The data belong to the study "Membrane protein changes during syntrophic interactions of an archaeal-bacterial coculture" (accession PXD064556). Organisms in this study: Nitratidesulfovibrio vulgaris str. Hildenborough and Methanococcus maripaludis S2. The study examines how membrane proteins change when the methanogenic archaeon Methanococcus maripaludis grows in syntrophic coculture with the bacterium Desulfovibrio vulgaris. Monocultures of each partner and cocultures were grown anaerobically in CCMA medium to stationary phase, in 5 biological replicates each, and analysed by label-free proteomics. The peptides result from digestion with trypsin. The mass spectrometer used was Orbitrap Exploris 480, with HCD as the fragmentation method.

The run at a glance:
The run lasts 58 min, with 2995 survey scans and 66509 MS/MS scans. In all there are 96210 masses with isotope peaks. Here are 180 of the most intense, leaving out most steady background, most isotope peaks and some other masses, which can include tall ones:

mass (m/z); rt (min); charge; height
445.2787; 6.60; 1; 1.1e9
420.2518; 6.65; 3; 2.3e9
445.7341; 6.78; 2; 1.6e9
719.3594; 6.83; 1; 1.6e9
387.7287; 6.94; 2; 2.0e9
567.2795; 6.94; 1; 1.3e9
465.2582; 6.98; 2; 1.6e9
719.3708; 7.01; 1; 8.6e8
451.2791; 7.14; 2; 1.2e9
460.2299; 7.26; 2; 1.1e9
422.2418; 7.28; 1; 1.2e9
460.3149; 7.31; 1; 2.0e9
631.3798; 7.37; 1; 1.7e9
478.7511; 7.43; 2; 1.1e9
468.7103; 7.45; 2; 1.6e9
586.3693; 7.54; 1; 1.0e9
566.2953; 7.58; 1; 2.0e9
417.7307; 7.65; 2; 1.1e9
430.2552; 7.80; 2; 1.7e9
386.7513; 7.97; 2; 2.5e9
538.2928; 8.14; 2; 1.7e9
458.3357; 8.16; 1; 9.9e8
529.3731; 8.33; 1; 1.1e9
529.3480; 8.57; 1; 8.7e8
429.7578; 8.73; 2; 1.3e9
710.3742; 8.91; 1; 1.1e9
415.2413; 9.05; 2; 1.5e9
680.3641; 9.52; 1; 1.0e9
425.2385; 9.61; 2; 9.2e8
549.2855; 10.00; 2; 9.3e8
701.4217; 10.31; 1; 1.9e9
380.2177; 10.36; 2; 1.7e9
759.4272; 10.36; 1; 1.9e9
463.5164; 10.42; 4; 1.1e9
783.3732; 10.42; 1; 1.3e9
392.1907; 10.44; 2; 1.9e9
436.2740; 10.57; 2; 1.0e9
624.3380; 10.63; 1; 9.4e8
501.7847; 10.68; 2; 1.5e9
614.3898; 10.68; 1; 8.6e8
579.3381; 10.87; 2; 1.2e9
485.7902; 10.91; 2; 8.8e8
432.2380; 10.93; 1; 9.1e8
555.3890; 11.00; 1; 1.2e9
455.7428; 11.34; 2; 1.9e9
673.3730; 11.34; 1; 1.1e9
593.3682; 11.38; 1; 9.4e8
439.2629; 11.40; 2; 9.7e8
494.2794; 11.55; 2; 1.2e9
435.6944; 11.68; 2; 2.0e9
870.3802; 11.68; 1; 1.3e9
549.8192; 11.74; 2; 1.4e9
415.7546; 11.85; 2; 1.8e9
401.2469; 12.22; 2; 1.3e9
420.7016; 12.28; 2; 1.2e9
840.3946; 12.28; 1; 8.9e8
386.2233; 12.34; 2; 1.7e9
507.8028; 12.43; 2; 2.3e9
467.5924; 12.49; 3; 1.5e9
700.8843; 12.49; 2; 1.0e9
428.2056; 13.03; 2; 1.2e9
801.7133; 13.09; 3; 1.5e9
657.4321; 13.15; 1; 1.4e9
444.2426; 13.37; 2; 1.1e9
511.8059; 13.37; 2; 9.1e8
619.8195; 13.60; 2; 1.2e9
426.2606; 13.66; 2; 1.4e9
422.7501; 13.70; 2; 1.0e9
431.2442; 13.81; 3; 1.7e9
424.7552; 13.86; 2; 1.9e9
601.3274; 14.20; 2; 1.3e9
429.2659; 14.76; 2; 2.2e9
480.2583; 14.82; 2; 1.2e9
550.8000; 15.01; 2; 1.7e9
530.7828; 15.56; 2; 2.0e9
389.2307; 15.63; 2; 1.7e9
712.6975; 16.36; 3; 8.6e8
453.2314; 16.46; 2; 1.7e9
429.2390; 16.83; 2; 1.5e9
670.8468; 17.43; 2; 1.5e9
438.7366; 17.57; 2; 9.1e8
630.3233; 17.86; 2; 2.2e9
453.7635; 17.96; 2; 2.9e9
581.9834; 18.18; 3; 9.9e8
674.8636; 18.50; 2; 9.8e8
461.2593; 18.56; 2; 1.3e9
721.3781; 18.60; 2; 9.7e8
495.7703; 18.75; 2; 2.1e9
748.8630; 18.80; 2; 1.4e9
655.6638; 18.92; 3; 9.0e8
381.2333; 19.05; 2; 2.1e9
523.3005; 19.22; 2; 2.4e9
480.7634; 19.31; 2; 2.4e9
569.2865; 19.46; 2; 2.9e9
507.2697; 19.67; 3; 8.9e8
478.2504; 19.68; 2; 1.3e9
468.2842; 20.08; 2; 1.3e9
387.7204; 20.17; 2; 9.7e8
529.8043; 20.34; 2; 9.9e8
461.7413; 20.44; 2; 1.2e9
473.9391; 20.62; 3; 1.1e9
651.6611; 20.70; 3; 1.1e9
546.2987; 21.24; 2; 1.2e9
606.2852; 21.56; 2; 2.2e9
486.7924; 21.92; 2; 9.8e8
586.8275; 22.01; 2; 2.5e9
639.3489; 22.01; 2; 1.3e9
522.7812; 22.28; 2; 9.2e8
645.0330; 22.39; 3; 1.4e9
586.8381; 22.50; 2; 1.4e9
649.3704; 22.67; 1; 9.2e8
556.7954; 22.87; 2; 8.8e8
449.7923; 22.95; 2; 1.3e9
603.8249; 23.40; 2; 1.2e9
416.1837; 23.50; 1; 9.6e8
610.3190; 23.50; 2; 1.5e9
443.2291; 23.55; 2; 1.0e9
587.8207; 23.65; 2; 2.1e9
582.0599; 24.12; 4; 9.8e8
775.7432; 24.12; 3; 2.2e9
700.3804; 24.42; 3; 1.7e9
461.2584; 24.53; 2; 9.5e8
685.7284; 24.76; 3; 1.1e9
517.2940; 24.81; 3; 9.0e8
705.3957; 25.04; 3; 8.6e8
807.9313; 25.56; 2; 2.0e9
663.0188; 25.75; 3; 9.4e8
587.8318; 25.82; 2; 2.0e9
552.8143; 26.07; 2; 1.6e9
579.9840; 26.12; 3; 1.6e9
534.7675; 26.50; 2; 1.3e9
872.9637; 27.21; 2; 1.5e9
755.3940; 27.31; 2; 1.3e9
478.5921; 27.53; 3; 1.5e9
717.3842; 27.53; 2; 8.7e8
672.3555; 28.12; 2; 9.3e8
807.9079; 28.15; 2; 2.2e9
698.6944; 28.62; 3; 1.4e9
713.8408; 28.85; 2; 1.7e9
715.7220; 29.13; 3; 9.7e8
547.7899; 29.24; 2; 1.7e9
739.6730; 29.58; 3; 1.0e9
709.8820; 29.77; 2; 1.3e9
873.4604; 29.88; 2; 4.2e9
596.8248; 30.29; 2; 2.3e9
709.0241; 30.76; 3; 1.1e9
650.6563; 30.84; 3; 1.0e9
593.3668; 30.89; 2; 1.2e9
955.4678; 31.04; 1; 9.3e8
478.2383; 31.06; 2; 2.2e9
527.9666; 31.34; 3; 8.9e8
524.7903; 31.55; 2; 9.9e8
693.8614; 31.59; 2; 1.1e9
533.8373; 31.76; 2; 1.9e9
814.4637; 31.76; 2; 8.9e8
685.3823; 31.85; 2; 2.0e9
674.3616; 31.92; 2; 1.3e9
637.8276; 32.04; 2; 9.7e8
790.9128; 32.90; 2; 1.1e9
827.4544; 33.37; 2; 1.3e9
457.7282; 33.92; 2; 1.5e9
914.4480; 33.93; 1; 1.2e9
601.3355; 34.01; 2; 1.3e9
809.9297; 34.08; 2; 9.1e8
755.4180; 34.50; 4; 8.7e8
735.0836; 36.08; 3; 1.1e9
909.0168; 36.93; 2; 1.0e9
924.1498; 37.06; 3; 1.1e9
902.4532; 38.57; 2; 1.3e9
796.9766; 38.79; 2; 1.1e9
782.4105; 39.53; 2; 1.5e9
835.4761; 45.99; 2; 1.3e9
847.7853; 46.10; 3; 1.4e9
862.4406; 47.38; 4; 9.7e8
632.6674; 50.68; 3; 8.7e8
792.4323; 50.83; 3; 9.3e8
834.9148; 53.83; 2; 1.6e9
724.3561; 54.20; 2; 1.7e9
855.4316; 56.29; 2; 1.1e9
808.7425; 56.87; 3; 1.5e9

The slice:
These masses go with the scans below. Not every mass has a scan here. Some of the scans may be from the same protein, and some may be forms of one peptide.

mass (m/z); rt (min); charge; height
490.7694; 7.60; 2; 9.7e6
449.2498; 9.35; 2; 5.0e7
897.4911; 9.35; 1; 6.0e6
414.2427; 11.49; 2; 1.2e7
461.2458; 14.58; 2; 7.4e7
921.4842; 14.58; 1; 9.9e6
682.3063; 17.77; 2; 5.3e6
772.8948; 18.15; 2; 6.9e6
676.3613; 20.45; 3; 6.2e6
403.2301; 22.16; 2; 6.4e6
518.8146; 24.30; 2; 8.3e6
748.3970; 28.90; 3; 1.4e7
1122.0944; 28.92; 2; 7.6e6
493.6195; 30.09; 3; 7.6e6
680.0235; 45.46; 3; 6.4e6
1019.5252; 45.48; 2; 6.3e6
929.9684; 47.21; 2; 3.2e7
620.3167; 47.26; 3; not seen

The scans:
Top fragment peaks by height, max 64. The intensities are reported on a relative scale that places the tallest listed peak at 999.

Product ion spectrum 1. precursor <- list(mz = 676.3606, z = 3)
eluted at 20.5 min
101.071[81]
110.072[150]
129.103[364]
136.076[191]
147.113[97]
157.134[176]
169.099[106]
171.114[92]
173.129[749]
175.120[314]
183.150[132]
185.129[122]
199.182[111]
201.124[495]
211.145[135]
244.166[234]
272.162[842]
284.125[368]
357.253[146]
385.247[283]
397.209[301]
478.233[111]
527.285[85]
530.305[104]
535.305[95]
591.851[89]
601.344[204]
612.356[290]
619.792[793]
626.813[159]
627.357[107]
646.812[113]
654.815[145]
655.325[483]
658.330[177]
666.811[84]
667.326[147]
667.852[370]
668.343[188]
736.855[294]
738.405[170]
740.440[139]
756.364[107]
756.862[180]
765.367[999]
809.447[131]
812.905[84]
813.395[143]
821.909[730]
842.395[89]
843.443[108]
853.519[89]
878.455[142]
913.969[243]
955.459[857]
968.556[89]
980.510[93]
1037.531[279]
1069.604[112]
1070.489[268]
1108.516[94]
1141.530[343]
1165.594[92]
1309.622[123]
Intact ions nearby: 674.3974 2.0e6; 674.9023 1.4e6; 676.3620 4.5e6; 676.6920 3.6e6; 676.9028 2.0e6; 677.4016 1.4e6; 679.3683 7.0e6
Suggested sequence: unassigned

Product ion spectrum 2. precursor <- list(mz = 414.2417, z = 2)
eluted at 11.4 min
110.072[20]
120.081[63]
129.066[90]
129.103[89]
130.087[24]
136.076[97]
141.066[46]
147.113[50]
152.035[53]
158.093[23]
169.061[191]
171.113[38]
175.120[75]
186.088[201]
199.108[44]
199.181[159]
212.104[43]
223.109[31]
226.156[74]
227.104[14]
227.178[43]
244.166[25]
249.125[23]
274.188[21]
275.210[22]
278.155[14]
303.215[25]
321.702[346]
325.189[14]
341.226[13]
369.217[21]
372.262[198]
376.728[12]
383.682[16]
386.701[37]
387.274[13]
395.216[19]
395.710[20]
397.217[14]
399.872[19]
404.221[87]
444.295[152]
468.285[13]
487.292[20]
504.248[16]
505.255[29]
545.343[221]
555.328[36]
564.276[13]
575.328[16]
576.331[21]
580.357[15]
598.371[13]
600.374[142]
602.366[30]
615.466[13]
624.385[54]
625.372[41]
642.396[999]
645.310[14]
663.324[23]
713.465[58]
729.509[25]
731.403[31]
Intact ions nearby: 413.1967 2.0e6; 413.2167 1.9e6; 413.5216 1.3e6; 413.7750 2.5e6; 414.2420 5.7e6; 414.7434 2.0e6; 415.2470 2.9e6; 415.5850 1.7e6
Suggested sequence: GQPTGLVR
Certainty: firm
From: Phosphate-binding protein (DVU_2667, Q728D6, Nitratidesulfovibrio vulgaris)
Fragment ions: 175.120 [y1]; 274.188 [y2]; 387.274 [y3]; 444.295 [y4]; 545.343 [y5]; 642.396 [y6]; 321.702 [y6^2+]; 186.088 [b2]; 624.385 [y6-18]; 625.372 [y6-17]; 376.728 [y7-18^2+]; 169.061 [b2-17]; 158.093 [a2]; 171.113 [internal-GL]; 199.108 [internal-PT]; 369.217 [internal-PTGL]; 468.285 [internal-PTGLV]

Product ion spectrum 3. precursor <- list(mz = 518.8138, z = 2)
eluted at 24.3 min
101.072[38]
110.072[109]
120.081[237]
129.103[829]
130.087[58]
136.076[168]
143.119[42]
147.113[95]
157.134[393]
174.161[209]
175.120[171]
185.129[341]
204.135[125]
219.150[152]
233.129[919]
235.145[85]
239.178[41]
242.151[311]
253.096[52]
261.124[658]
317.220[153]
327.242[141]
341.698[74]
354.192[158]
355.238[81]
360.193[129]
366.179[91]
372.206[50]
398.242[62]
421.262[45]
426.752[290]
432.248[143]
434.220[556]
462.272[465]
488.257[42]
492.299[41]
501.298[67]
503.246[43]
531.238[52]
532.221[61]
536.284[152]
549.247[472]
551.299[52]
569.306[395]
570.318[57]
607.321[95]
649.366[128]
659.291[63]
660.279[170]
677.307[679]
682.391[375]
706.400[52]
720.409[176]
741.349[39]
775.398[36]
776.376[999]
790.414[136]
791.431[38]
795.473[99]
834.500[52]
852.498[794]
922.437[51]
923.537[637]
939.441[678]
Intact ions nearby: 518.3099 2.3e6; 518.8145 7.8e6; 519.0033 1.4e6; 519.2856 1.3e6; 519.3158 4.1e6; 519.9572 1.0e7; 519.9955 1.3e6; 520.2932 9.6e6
Suggested sequence: IAGLLHDLGK
Certainty: firm
From: HD domain protein (DVU_2551, Q728Q2, Nitratidesulfovibrio vulgaris)
Fragment ions: 147.113 [y1]; 204.135 [y2]; 317.220 [y3]; 432.248 [y4]; 569.306 [y5]; 682.391 [y6]; 341.698 [y6^2+]; 795.473 [y7]; 398.242 [y7^2+]; 852.498 [y8]; 426.752 [y8^2+]; 923.537 [y9]; 462.272 [y9^2+]; 185.129 [b2]; 242.151 [b3]; 355.238 [b4]; 720.409 [b7]; 129.103 [y1-18]; 130.087 [y1-17]; 551.299 [y5-18]; 157.134 [a2]; 327.242 [a4]; 366.179 [internal-LHD]; 110.072 [immonium H]

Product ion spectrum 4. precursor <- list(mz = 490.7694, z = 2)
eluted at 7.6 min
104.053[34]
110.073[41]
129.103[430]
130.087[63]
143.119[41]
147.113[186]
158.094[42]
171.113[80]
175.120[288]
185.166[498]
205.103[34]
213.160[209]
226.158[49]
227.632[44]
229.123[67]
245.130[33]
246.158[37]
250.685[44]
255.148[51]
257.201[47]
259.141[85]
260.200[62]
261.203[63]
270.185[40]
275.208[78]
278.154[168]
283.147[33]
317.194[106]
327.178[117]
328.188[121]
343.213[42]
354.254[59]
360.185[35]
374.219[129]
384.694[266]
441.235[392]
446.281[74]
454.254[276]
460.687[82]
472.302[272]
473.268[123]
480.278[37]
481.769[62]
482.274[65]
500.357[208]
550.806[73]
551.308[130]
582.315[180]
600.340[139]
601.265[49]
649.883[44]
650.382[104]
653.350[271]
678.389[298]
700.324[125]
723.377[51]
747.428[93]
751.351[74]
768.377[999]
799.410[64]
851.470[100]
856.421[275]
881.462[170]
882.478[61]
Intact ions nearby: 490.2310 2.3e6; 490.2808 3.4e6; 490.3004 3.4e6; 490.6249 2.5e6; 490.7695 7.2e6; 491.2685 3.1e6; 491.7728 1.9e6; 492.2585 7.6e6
Suggested sequence: VLDAQHAAR
Certainty: firm
From: HD domain protein (DVU_2551, Q728Q2, Nitratidesulfovibrio vulgaris)
Fragment ions: 175.120 [y1]; 246.158 [y2]; 317.194 [y3]; 454.254 [y4]; 227.632 [y4^2+]; 582.315 [y5]; 653.350 [y6]; 327.178 [y6^2+]; 768.377 [y7]; 384.694 [y7^2+]; 881.462 [y8]; 441.235 [y8^2+]; 213.160 [b2]; 328.188 [b3]; 158.094 [y1-17]; 283.147 [y5-17^2+]; 751.351 [y7-17]; 185.166 [a2]; 481.769 [parent-18^2+]; 110.073 [immonium H]; 482.274 [parent-18^2+ 13C]

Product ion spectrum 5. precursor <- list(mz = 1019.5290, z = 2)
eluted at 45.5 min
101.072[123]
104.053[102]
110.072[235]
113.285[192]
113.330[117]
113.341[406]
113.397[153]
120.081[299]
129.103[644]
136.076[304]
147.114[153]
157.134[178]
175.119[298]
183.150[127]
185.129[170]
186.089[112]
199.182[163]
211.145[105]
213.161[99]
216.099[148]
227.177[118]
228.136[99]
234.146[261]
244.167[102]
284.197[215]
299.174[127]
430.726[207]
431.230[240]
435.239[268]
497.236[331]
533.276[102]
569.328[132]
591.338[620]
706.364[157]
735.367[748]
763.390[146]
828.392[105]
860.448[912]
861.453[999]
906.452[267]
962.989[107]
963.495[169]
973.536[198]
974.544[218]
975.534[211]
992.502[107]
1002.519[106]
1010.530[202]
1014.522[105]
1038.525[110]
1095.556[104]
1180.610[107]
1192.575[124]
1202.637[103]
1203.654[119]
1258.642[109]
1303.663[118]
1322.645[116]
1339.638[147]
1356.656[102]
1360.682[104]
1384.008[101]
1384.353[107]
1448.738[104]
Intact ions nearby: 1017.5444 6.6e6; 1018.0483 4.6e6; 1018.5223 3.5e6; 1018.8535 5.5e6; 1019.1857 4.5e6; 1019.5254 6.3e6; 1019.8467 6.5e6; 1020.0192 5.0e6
Suggested sequence: IIGVADIFTAMAEDRPYR
Certainty: firm
From: HD domain protein (DVU_2551, Q728Q2, Nitratidesulfovibrio vulgaris)
Fragment ions: 175.119 [y1]; 435.239 [y3]; 591.338 [y4]; 706.364 [y5]; 906.452 [y7]; 1356.656 [y11]; 735.367 [y12^2+]; 828.392 [y14^2+]; 962.989 [y17^2+]; 227.177 [b2]; 284.197 [b3]; 569.328 [b6]; 1203.654 [b12]; 199.182 [a2]; 1010.530 [parent-18^2+]; 228.136 [internal-GVA]; 104.053 [immonium M]; 120.081 [immonium F]; 136.076 [immonium Y]; 963.495 [y17^2+ 13C]

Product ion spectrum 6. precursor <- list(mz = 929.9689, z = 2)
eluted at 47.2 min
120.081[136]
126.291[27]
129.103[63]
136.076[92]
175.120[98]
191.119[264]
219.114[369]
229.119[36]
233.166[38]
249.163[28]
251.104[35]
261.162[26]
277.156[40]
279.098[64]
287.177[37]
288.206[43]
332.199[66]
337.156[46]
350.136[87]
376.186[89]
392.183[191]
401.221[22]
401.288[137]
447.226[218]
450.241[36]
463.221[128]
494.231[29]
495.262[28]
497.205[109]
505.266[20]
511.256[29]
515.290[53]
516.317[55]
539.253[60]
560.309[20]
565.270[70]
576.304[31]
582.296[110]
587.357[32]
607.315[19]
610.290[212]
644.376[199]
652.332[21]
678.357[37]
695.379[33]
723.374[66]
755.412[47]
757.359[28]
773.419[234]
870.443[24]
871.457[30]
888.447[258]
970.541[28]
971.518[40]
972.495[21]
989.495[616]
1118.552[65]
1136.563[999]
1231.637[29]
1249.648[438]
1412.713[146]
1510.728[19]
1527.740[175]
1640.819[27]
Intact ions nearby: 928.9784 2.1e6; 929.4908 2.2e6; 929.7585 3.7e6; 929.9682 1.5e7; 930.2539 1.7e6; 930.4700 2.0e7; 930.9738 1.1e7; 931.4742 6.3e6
Suggested sequence: AFIDYLFTDEGADIIR
Certainty: firm
From: Phosphate-binding protein (DVU_2667, Q728D6, Nitratidesulfovibrio vulgaris)
Fragment ions: 175.120 [y1]; 288.206 [y2]; 401.288 [y3]; 516.317 [y4]; 587.357 [y5]; 644.376 [y6]; 773.419 [y7]; 888.447 [y8]; 989.495 [y9]; 1136.563 [y10]; 1249.648 [y11]; 1412.713 [y12]; 1527.740 [y13]; 1640.819 [y14]; 219.114 [b2]; 332.199 [b3]; 447.226 [b4]; 610.290 [b5]; 723.374 [b6]; 870.443 [b7]; 755.412 [y7-18]; 1118.552 [y10-18]; 1231.637 [y11-18]; 191.119 [a2]; 582.296 [a5]; 695.379 [a6]; 229.119 [internal-ID]; 233.166 [internal-FI-28]; 249.163 [internal-YL-28]; 251.104 [internal-DY-28]; 261.162 [internal-FI]; 277.156 [internal-YL]; 279.098 [internal-DY]; 376.186 [internal-FID]; 392.183 [internal-IDY]; 505.266 [internal-IDYL]; 539.253 [internal-FIDY]; 120.081 [immonium F]; 136.076 [immonium Y]

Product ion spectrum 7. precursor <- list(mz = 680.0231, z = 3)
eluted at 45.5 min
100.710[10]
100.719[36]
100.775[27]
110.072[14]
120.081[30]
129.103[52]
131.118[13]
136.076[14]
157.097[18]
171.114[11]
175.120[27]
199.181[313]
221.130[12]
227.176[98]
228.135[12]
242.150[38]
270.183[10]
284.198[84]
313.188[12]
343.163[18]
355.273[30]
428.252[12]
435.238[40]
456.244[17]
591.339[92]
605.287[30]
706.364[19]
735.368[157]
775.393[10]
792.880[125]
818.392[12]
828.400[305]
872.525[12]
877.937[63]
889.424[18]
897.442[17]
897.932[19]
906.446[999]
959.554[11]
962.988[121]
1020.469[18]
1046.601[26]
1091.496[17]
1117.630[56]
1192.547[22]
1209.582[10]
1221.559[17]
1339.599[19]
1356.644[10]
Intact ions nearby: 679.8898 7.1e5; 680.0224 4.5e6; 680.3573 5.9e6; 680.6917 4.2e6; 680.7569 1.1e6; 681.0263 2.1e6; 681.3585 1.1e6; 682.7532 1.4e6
The same neutral mass as scan 5, in a different charge state and at about the same time. Recurring here: scan 5's y3, y4, y5, y7, y11, y12^2+, y14^2+ and y17^2+.
Suggested sequence: IIGVADIFTAMAEDRPYR
Certainty: firm
From: HD domain protein (DVU_2551, Q728Q2, Nitratidesulfovibrio vulgaris)
Fragment ions: 175.120 [y1]; 435.238 [y3]; 591.339 [y4]; 706.364 [y5]; 906.446 [y7]; 1209.582 [y10]; 605.287 [y10^2+]; 1356.644 [y11]; 735.368 [y12^2+]; 792.880 [y13^2+]; 828.400 [y14^2+]; 877.937 [y15^2+]; 962.988 [y17^2+]; 227.176 [b2]; 284.198 [b3]; 889.424 [y7-17]; 1020.469 [y8-17]; 1091.496 [y9-17]; 1192.547 [y10-17]; 897.442 [y16-18^2+]; 897.932 [y16-17^2+]; 199.181 [a2]; 129.103 [internal-GV-28]; 157.097 [internal-GV]; 171.114 [internal-IG]; 228.135 [internal-GVA]; 270.183 [internal-IGV]; 343.163 [internal-GVAD]; 120.081 [immonium F]; 136.076 [immonium Y]

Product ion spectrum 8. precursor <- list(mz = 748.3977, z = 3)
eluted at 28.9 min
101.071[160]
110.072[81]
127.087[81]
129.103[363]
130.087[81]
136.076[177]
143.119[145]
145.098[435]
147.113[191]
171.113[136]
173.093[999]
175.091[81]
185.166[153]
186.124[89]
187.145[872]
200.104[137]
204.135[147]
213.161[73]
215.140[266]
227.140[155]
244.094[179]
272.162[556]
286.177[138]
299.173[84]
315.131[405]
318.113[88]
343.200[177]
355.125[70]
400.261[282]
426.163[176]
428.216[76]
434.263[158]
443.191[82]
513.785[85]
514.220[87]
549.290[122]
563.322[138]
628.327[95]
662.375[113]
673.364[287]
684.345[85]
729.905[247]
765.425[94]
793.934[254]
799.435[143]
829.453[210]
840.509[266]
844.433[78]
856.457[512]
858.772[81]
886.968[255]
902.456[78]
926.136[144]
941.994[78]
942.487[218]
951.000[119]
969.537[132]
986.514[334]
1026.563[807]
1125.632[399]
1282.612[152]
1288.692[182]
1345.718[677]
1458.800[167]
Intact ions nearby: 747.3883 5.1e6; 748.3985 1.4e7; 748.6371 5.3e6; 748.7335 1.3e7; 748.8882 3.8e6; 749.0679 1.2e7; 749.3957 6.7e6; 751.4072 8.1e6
Suggested sequence: TAVAQDAGAIGYVGIGHIDTSVK
Certainty: firm
From: Phosphate-binding protein (DVU_2667, Q728D6, Nitratidesulfovibrio vulgaris)
Fragment ions: 147.113 [y1]; 434.263 [y4]; 549.290 [y5]; 662.375 [y6]; 799.435 [y7]; 856.457 [y8]; 969.537 [y9]; 1026.563 [y10]; 513.785 [y10^2+]; 1125.632 [y11]; 563.322 [y11^2+]; 1288.692 [y12]; 1345.718 [y13]; 673.364 [y13^2+]; 1458.800 [y14]; 729.905 [y14^2+]; 765.425 [y15^2+]; 793.934 [y16^2+]; 829.453 [y17^2+]; 886.968 [y18^2+]; 951.000 [y19^2+]; 986.514 [y20^2+]; 173.093 [b2]; 272.162 [b3]; 343.200 [b4]; 129.103 [y1-18]; 130.087 [y1-17]; 941.994 [y19-18^2+]; 942.487 [y19-17^2+]; 145.098 [a2]; 143.119 [internal-AV-28]; 171.113 [internal-AV]; 200.104 [internal-AQ]; 244.094 [internal-QD]; 299.173 [internal-VAQ]; 315.131 [internal-AQD]; 101.071 [immonium Q]; 110.072 [immonium H]; 136.076 [immonium Y]

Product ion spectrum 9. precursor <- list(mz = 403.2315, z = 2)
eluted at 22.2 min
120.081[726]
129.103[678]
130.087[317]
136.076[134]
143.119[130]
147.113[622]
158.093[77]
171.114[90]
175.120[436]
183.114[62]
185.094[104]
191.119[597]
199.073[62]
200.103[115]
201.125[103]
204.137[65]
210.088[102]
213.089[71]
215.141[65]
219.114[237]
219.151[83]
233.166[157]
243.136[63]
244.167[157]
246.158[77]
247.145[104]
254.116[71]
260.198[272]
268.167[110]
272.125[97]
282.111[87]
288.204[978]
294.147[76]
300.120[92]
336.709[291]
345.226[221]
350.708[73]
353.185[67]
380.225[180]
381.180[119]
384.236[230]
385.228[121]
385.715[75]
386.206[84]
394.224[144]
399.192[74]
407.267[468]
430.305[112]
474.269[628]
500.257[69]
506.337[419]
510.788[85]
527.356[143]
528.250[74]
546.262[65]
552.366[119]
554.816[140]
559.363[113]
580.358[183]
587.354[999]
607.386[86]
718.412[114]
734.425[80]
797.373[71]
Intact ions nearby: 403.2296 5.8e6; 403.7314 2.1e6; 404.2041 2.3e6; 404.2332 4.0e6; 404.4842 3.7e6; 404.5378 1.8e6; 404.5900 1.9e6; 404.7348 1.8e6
Suggested sequence: AFLEVAR
Certainty: good
From: HD domain protein (DVU_2551, Q728Q2, Nitratidesulfovibrio vulgaris)
Fragment ions: 175.120 [y1]; 246.158 [y2]; 345.226 [y3]; 474.269 [y4]; 587.354 [y5]; 734.425 [y6]; 219.114 [b2]; 158.093 [y1-17]; 191.119 [a2]; 120.081 [immonium F]

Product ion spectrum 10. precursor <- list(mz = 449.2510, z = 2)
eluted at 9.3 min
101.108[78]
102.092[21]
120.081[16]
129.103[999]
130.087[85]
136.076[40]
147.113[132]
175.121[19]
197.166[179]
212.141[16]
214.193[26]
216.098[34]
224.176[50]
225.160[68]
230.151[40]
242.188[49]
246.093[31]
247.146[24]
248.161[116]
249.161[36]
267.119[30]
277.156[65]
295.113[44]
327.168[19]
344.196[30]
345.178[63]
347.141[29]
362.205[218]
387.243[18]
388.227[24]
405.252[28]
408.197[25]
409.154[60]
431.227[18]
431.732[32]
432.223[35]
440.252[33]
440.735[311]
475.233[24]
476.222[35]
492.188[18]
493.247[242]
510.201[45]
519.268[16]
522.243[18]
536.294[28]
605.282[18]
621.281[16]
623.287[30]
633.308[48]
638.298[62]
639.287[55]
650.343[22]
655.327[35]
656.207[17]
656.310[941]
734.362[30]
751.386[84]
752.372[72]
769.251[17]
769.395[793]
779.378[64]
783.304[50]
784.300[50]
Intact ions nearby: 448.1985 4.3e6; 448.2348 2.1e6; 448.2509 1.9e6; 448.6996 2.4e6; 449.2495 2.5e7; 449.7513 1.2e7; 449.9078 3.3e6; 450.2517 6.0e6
Suggested sequence: KLYMNTK
Certainty: firm
From: Phosphate-binding protein (DVU_2667, Q728D6, Nitratidesulfovibrio vulgaris)
Fragment ions: 147.113 [y1]; 248.161 [y2]; 362.205 [y3]; 493.247 [y4]; 656.310 [y5]; 769.395 [y6]; 242.188 [b2]; 405.252 [b3]; 536.294 [b4]; 751.386 [b6]; 129.103 [y1-18]; 130.087 [y1-17]; 230.151 [y2-18]; 344.196 [y3-18]; 345.178 [y3-17]; 475.233 [y4-18]; 476.222 [y4-17]; 638.298 [y5-18]; 639.287 [y5-17]; 752.372 [y6-17]; 224.176 [b2-18]; 225.160 [b2-17]; 387.243 [b3-18]; 388.227 [b3-17]; 519.268 [b4-17]; 633.308 [b5-17]; 734.362 [b6-17]; 101.108 [a1]; 214.193 [a2]; 440.735 [parent-17^2+]; 216.098 [internal-NT]; 246.093 [internal-MN]; 249.161 [internal-LY-28]; 267.119 [internal-YM-28]; 277.156 [internal-LY]; 295.113 [internal-YM]; 347.141 [internal-MNT]; 408.197 [internal-LYM]; 409.154 [internal-YMN]; 510.201 [internal-YMNT]; 522.243 [internal-LYMN]; 136.076 [immonium Y]

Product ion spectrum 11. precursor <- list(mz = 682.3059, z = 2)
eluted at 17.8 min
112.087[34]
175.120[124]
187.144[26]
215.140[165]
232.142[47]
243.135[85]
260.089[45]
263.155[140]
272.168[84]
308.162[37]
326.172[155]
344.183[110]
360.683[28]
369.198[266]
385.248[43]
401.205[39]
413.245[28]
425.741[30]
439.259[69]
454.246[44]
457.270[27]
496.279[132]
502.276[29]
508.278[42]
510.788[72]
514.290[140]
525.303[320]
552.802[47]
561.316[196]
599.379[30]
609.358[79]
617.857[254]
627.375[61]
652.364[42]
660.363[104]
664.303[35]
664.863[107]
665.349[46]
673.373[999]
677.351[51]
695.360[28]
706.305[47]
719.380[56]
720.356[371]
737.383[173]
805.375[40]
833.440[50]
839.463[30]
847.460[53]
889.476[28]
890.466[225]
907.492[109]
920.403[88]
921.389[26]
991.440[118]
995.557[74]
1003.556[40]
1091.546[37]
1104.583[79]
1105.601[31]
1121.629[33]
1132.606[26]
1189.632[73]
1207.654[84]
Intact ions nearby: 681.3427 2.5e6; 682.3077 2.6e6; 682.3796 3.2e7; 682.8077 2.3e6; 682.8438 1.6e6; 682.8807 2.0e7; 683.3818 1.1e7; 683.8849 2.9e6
Suggested sequence: DGSLADVDEDTAR
Certainty: good
From: HD domain protein (DVU_2551, Q728Q2, Nitratidesulfovibrio vulgaris)
Fragment ions: 175.120 [y1]; 706.305 [y6]; 805.375 [y7]; 920.403 [y8]; 991.440 [y9]; 260.089 [b3]; 112.087 [immonium R-17]
Probably mixed in: EITIGIPDRHGR/2 at m/z 682.38, with 232.142 [y2]; 243.135 [b2]; 344.183 [b3]; 457.270 [b4]; 514.290 [b5]; 525.303 [y4]; 627.375 [b6]; 737.383 [y6]; 839.463 [b8]; 907.492 [y8]; 995.557 [b9]; 1121.629 [y10]

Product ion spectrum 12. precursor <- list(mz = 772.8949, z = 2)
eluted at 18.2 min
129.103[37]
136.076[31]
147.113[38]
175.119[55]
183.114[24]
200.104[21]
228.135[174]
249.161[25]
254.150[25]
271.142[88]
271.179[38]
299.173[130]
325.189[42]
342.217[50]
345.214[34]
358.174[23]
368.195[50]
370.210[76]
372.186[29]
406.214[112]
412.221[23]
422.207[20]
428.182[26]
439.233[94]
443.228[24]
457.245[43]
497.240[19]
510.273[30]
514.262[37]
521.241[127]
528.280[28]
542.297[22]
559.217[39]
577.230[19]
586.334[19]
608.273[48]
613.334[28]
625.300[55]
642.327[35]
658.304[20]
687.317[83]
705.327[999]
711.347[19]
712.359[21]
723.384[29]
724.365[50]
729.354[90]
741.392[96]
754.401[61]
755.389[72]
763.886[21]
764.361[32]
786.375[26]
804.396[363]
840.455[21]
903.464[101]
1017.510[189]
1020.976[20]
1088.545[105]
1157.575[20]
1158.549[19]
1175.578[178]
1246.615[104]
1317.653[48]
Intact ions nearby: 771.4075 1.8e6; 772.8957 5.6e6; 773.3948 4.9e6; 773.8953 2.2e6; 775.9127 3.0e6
Suggested sequence: GAVAASANVVPSN(deam)GAMK
Certainty: firm
From: Phosphate-binding protein (DVU_2667, Q728D6, Nitratidesulfovibrio vulgaris)
Fragment ions: 147.113 [y1]; 406.214 [y4]; 521.241 [y5]; 608.273 [y6]; 705.327 [y7]; 804.396 [y8]; 903.464 [y9]; 1017.510 [y10]; 1088.545 [y11]; 1175.578 [y12]; 1246.615 [y13]; 1317.653 [y14]; 228.135 [b3]; 299.173 [b4]; 370.210 [b5]; 457.245 [b6]; 528.280 [b7]; 642.327 [b8]; 741.392 [b9]; 840.455 [b10]; 129.103 [y1-18]; 687.317 [y7-18]; 443.228 [y9-18^2+]; 1157.575 [y12-18]; 1158.549 [y12-17]; 439.233 [b6-18]; 510.273 [b7-18]; 625.300 [b8-17]; 723.384 [b9-18]; 724.365 [b9-17]; 271.179 [a4]; 342.217 [a5]; 763.886 [parent-18^2+]; 428.182 [internal-PSN(deam)GA]; 559.217 [internal-PSN(deam)GAM]

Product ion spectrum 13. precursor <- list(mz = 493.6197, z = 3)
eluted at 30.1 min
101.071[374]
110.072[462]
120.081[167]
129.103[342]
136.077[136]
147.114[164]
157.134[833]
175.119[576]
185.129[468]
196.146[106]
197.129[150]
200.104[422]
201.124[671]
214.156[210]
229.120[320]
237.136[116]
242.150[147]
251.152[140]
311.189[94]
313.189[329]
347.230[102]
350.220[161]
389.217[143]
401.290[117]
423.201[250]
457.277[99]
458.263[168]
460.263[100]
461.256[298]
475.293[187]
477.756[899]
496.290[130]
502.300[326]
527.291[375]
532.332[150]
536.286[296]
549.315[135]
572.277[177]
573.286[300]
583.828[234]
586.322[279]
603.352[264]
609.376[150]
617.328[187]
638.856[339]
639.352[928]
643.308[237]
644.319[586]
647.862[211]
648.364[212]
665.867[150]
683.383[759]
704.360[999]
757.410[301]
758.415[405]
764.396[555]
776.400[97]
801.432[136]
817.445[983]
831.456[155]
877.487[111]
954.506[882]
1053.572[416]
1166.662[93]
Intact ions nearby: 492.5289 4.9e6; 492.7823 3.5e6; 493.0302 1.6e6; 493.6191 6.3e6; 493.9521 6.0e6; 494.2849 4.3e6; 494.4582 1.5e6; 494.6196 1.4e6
Suggested sequence: LAQIVHLSDLVDR
Certainty: firm
From: HD domain protein (DVU_2551, Q728Q2, Nitratidesulfovibrio vulgaris)
Fragment ions: 175.119 [y1]; 389.217 [y3]; 502.300 [y4]; 617.328 [y5]; 704.360 [y6]; 817.445 [y7]; 954.506 [y8]; 477.756 [y8^2+]; 1053.572 [y9]; 527.291 [y9^2+]; 1166.662 [y10]; 583.828 [y10^2+]; 647.862 [y11^2+]; 683.383 [y12^2+]; 185.129 [b2]; 313.189 [b3]; 638.856 [y11-18^2+]; 639.352 [y11-17^2+]; 157.134 [a2]; 200.104 [internal-AQ]; 201.124 [internal-LS]; 214.156 [internal-QI-28]; 229.120 [internal-DL]; 237.136 [internal-VH]; 242.150 [internal-QI]; 251.152 [internal-HL]; 350.220 [internal-IVH]; 101.071 [immonium Q]; 110.072 [immonium H]; 648.364 [y11^2+ 13C]

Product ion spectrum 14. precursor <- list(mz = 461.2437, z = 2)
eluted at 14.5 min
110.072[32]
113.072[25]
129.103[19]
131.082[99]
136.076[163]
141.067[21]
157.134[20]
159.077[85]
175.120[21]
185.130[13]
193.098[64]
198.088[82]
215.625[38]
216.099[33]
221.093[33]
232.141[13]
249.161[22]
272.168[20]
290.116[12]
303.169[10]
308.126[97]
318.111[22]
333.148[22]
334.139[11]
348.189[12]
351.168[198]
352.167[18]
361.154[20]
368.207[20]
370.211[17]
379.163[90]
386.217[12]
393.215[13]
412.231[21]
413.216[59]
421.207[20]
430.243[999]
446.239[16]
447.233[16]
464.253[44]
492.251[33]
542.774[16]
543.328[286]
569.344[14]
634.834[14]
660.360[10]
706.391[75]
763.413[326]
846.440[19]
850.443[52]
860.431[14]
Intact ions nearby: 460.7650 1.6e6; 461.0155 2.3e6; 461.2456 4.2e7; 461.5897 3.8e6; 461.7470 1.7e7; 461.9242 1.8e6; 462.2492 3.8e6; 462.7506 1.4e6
Suggested sequence: ASGYIPTGR
Certainty: firm
From: Phosphate-binding protein (DVU_2667, Q728D6, Nitratidesulfovibrio vulgaris)
Fragment ions: 175.120 [y1]; 232.141 [y2]; 430.243 [y4]; 215.625 [y4^2+]; 543.328 [y5]; 272.168 [y5^2+]; 706.391 [y6]; 763.413 [y7]; 850.443 [y8]; 159.077 [b2]; 216.099 [b3]; 379.163 [b4]; 492.251 [b5]; 412.231 [y4-18]; 413.216 [y4-17]; 141.067 [b2-18]; 198.088 [b3-18]; 361.154 [b4-18]; 131.082 [a2]; 351.168 [a4]; 464.253 [a5]; 193.098 [internal-GY-28]; 221.093 [internal-GY]; 290.116 [internal-SGY-18]; 308.126 [internal-SGY]; 421.207 [internal-SGYI]; 136.076 [immonium Y]

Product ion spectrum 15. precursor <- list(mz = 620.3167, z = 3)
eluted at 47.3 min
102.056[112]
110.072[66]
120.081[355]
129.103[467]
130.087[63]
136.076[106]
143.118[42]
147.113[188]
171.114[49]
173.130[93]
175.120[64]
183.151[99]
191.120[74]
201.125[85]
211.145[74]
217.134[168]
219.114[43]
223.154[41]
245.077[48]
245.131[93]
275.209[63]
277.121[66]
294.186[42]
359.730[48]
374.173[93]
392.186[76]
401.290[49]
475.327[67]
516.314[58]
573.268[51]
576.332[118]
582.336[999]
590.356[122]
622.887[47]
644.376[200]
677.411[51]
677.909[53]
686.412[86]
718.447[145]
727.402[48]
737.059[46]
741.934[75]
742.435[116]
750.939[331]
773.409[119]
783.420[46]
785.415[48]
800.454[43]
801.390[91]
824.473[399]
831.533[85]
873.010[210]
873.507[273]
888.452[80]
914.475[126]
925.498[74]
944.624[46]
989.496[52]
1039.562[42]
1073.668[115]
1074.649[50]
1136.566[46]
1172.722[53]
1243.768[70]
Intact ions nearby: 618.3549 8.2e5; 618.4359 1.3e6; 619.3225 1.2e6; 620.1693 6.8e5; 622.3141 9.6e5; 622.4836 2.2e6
Same neutral mass as scan 6, at another charge and at about the same time. Shared peaks include that scan's b2, y1, y3, y4, y6, y8, y9 and y10.
Suggested sequence: AFIDYLFTDEGADIIR
Certainty: firm
From: Phosphate-binding protein (DVU_2667, Q728D6, Nitratidesulfovibrio vulgaris)
Fragment ions: 175.120 [y1]; 401.290 [y3]; 516.314 [y4]; 644.376 [y6]; 888.452 [y8]; 989.496 [y9]; 1136.566 [y10]; 219.114 [b2]; 191.120 [a2]; 102.056 [immonium E]; 120.081 [immonium F]; 136.076 [immonium Y]

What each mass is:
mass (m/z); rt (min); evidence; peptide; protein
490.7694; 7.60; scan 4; VLDAQHAAR; HD domain protein (Q728Q2)
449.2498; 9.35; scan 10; KLYMNTK; Phosphate-binding protein (Q728D6)
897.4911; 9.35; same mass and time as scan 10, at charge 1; KLYMNTK; Phosphate-binding protein (Q728D6)
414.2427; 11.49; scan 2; GQPTGLVR; Phosphate-binding protein (Q728D6)
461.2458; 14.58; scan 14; ASGYIPTGR; Phosphate-binding protein (Q728D6)
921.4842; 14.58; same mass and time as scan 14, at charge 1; ASGYIPTGR; Phosphate-binding protein (Q728D6)
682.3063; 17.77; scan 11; DGSLADVDEDTAR; HD domain protein (Q728Q2)
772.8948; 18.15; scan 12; GAVAASANVVPSN(deam)GAMK; Phosphate-binding protein (Q728D6)
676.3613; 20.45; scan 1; not assigned; -
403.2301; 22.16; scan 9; AFLEVAR; HD domain protein (Q728Q2)
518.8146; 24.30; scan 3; IAGLLHDLGK; HD domain protein (Q728Q2)
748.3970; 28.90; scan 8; TAVAQDAGAIGYVGIGHIDTSVK; Phosphate-binding protein (Q728D6)
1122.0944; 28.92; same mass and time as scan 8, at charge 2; TAVAQDAGAIGYVGIGHIDTSVK; Phosphate-binding protein (Q728D6)
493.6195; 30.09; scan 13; LAQIVHLSDLVDR; HD domain protein (Q728Q2)
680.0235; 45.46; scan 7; IIGVADIFTAMAEDRPYR; HD domain protein (Q728Q2)
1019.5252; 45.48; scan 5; IIGVADIFTAMAEDRPYR; HD domain protein (Q728Q2)
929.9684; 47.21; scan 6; AFIDYLFTDEGADIIR; Phosphate-binding protein (Q728D6)
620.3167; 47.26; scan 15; AFIDYLFTDEGADIIR; Phosphate-binding protein (Q728D6)

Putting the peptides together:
- Scans 2, 6, 8, 10, 12, 14 and 15: 6 peptides of Phosphate-binding protein (DVU_2667, Q728D6, Nitratidesulfovibrio vulgaris). These scans cover residues 190-229 and 253-292 of its 292 residues.
- Scans 3, 4, 5, 7, 9, 11 and 13: 6 peptides of HD domain protein (DVU_2551, Q728Q2, Nitratidesulfovibrio vulgaris). These scans cover residues 83-108, 142-148, 229-238, 311-328 and 368-376 of its 397 residues.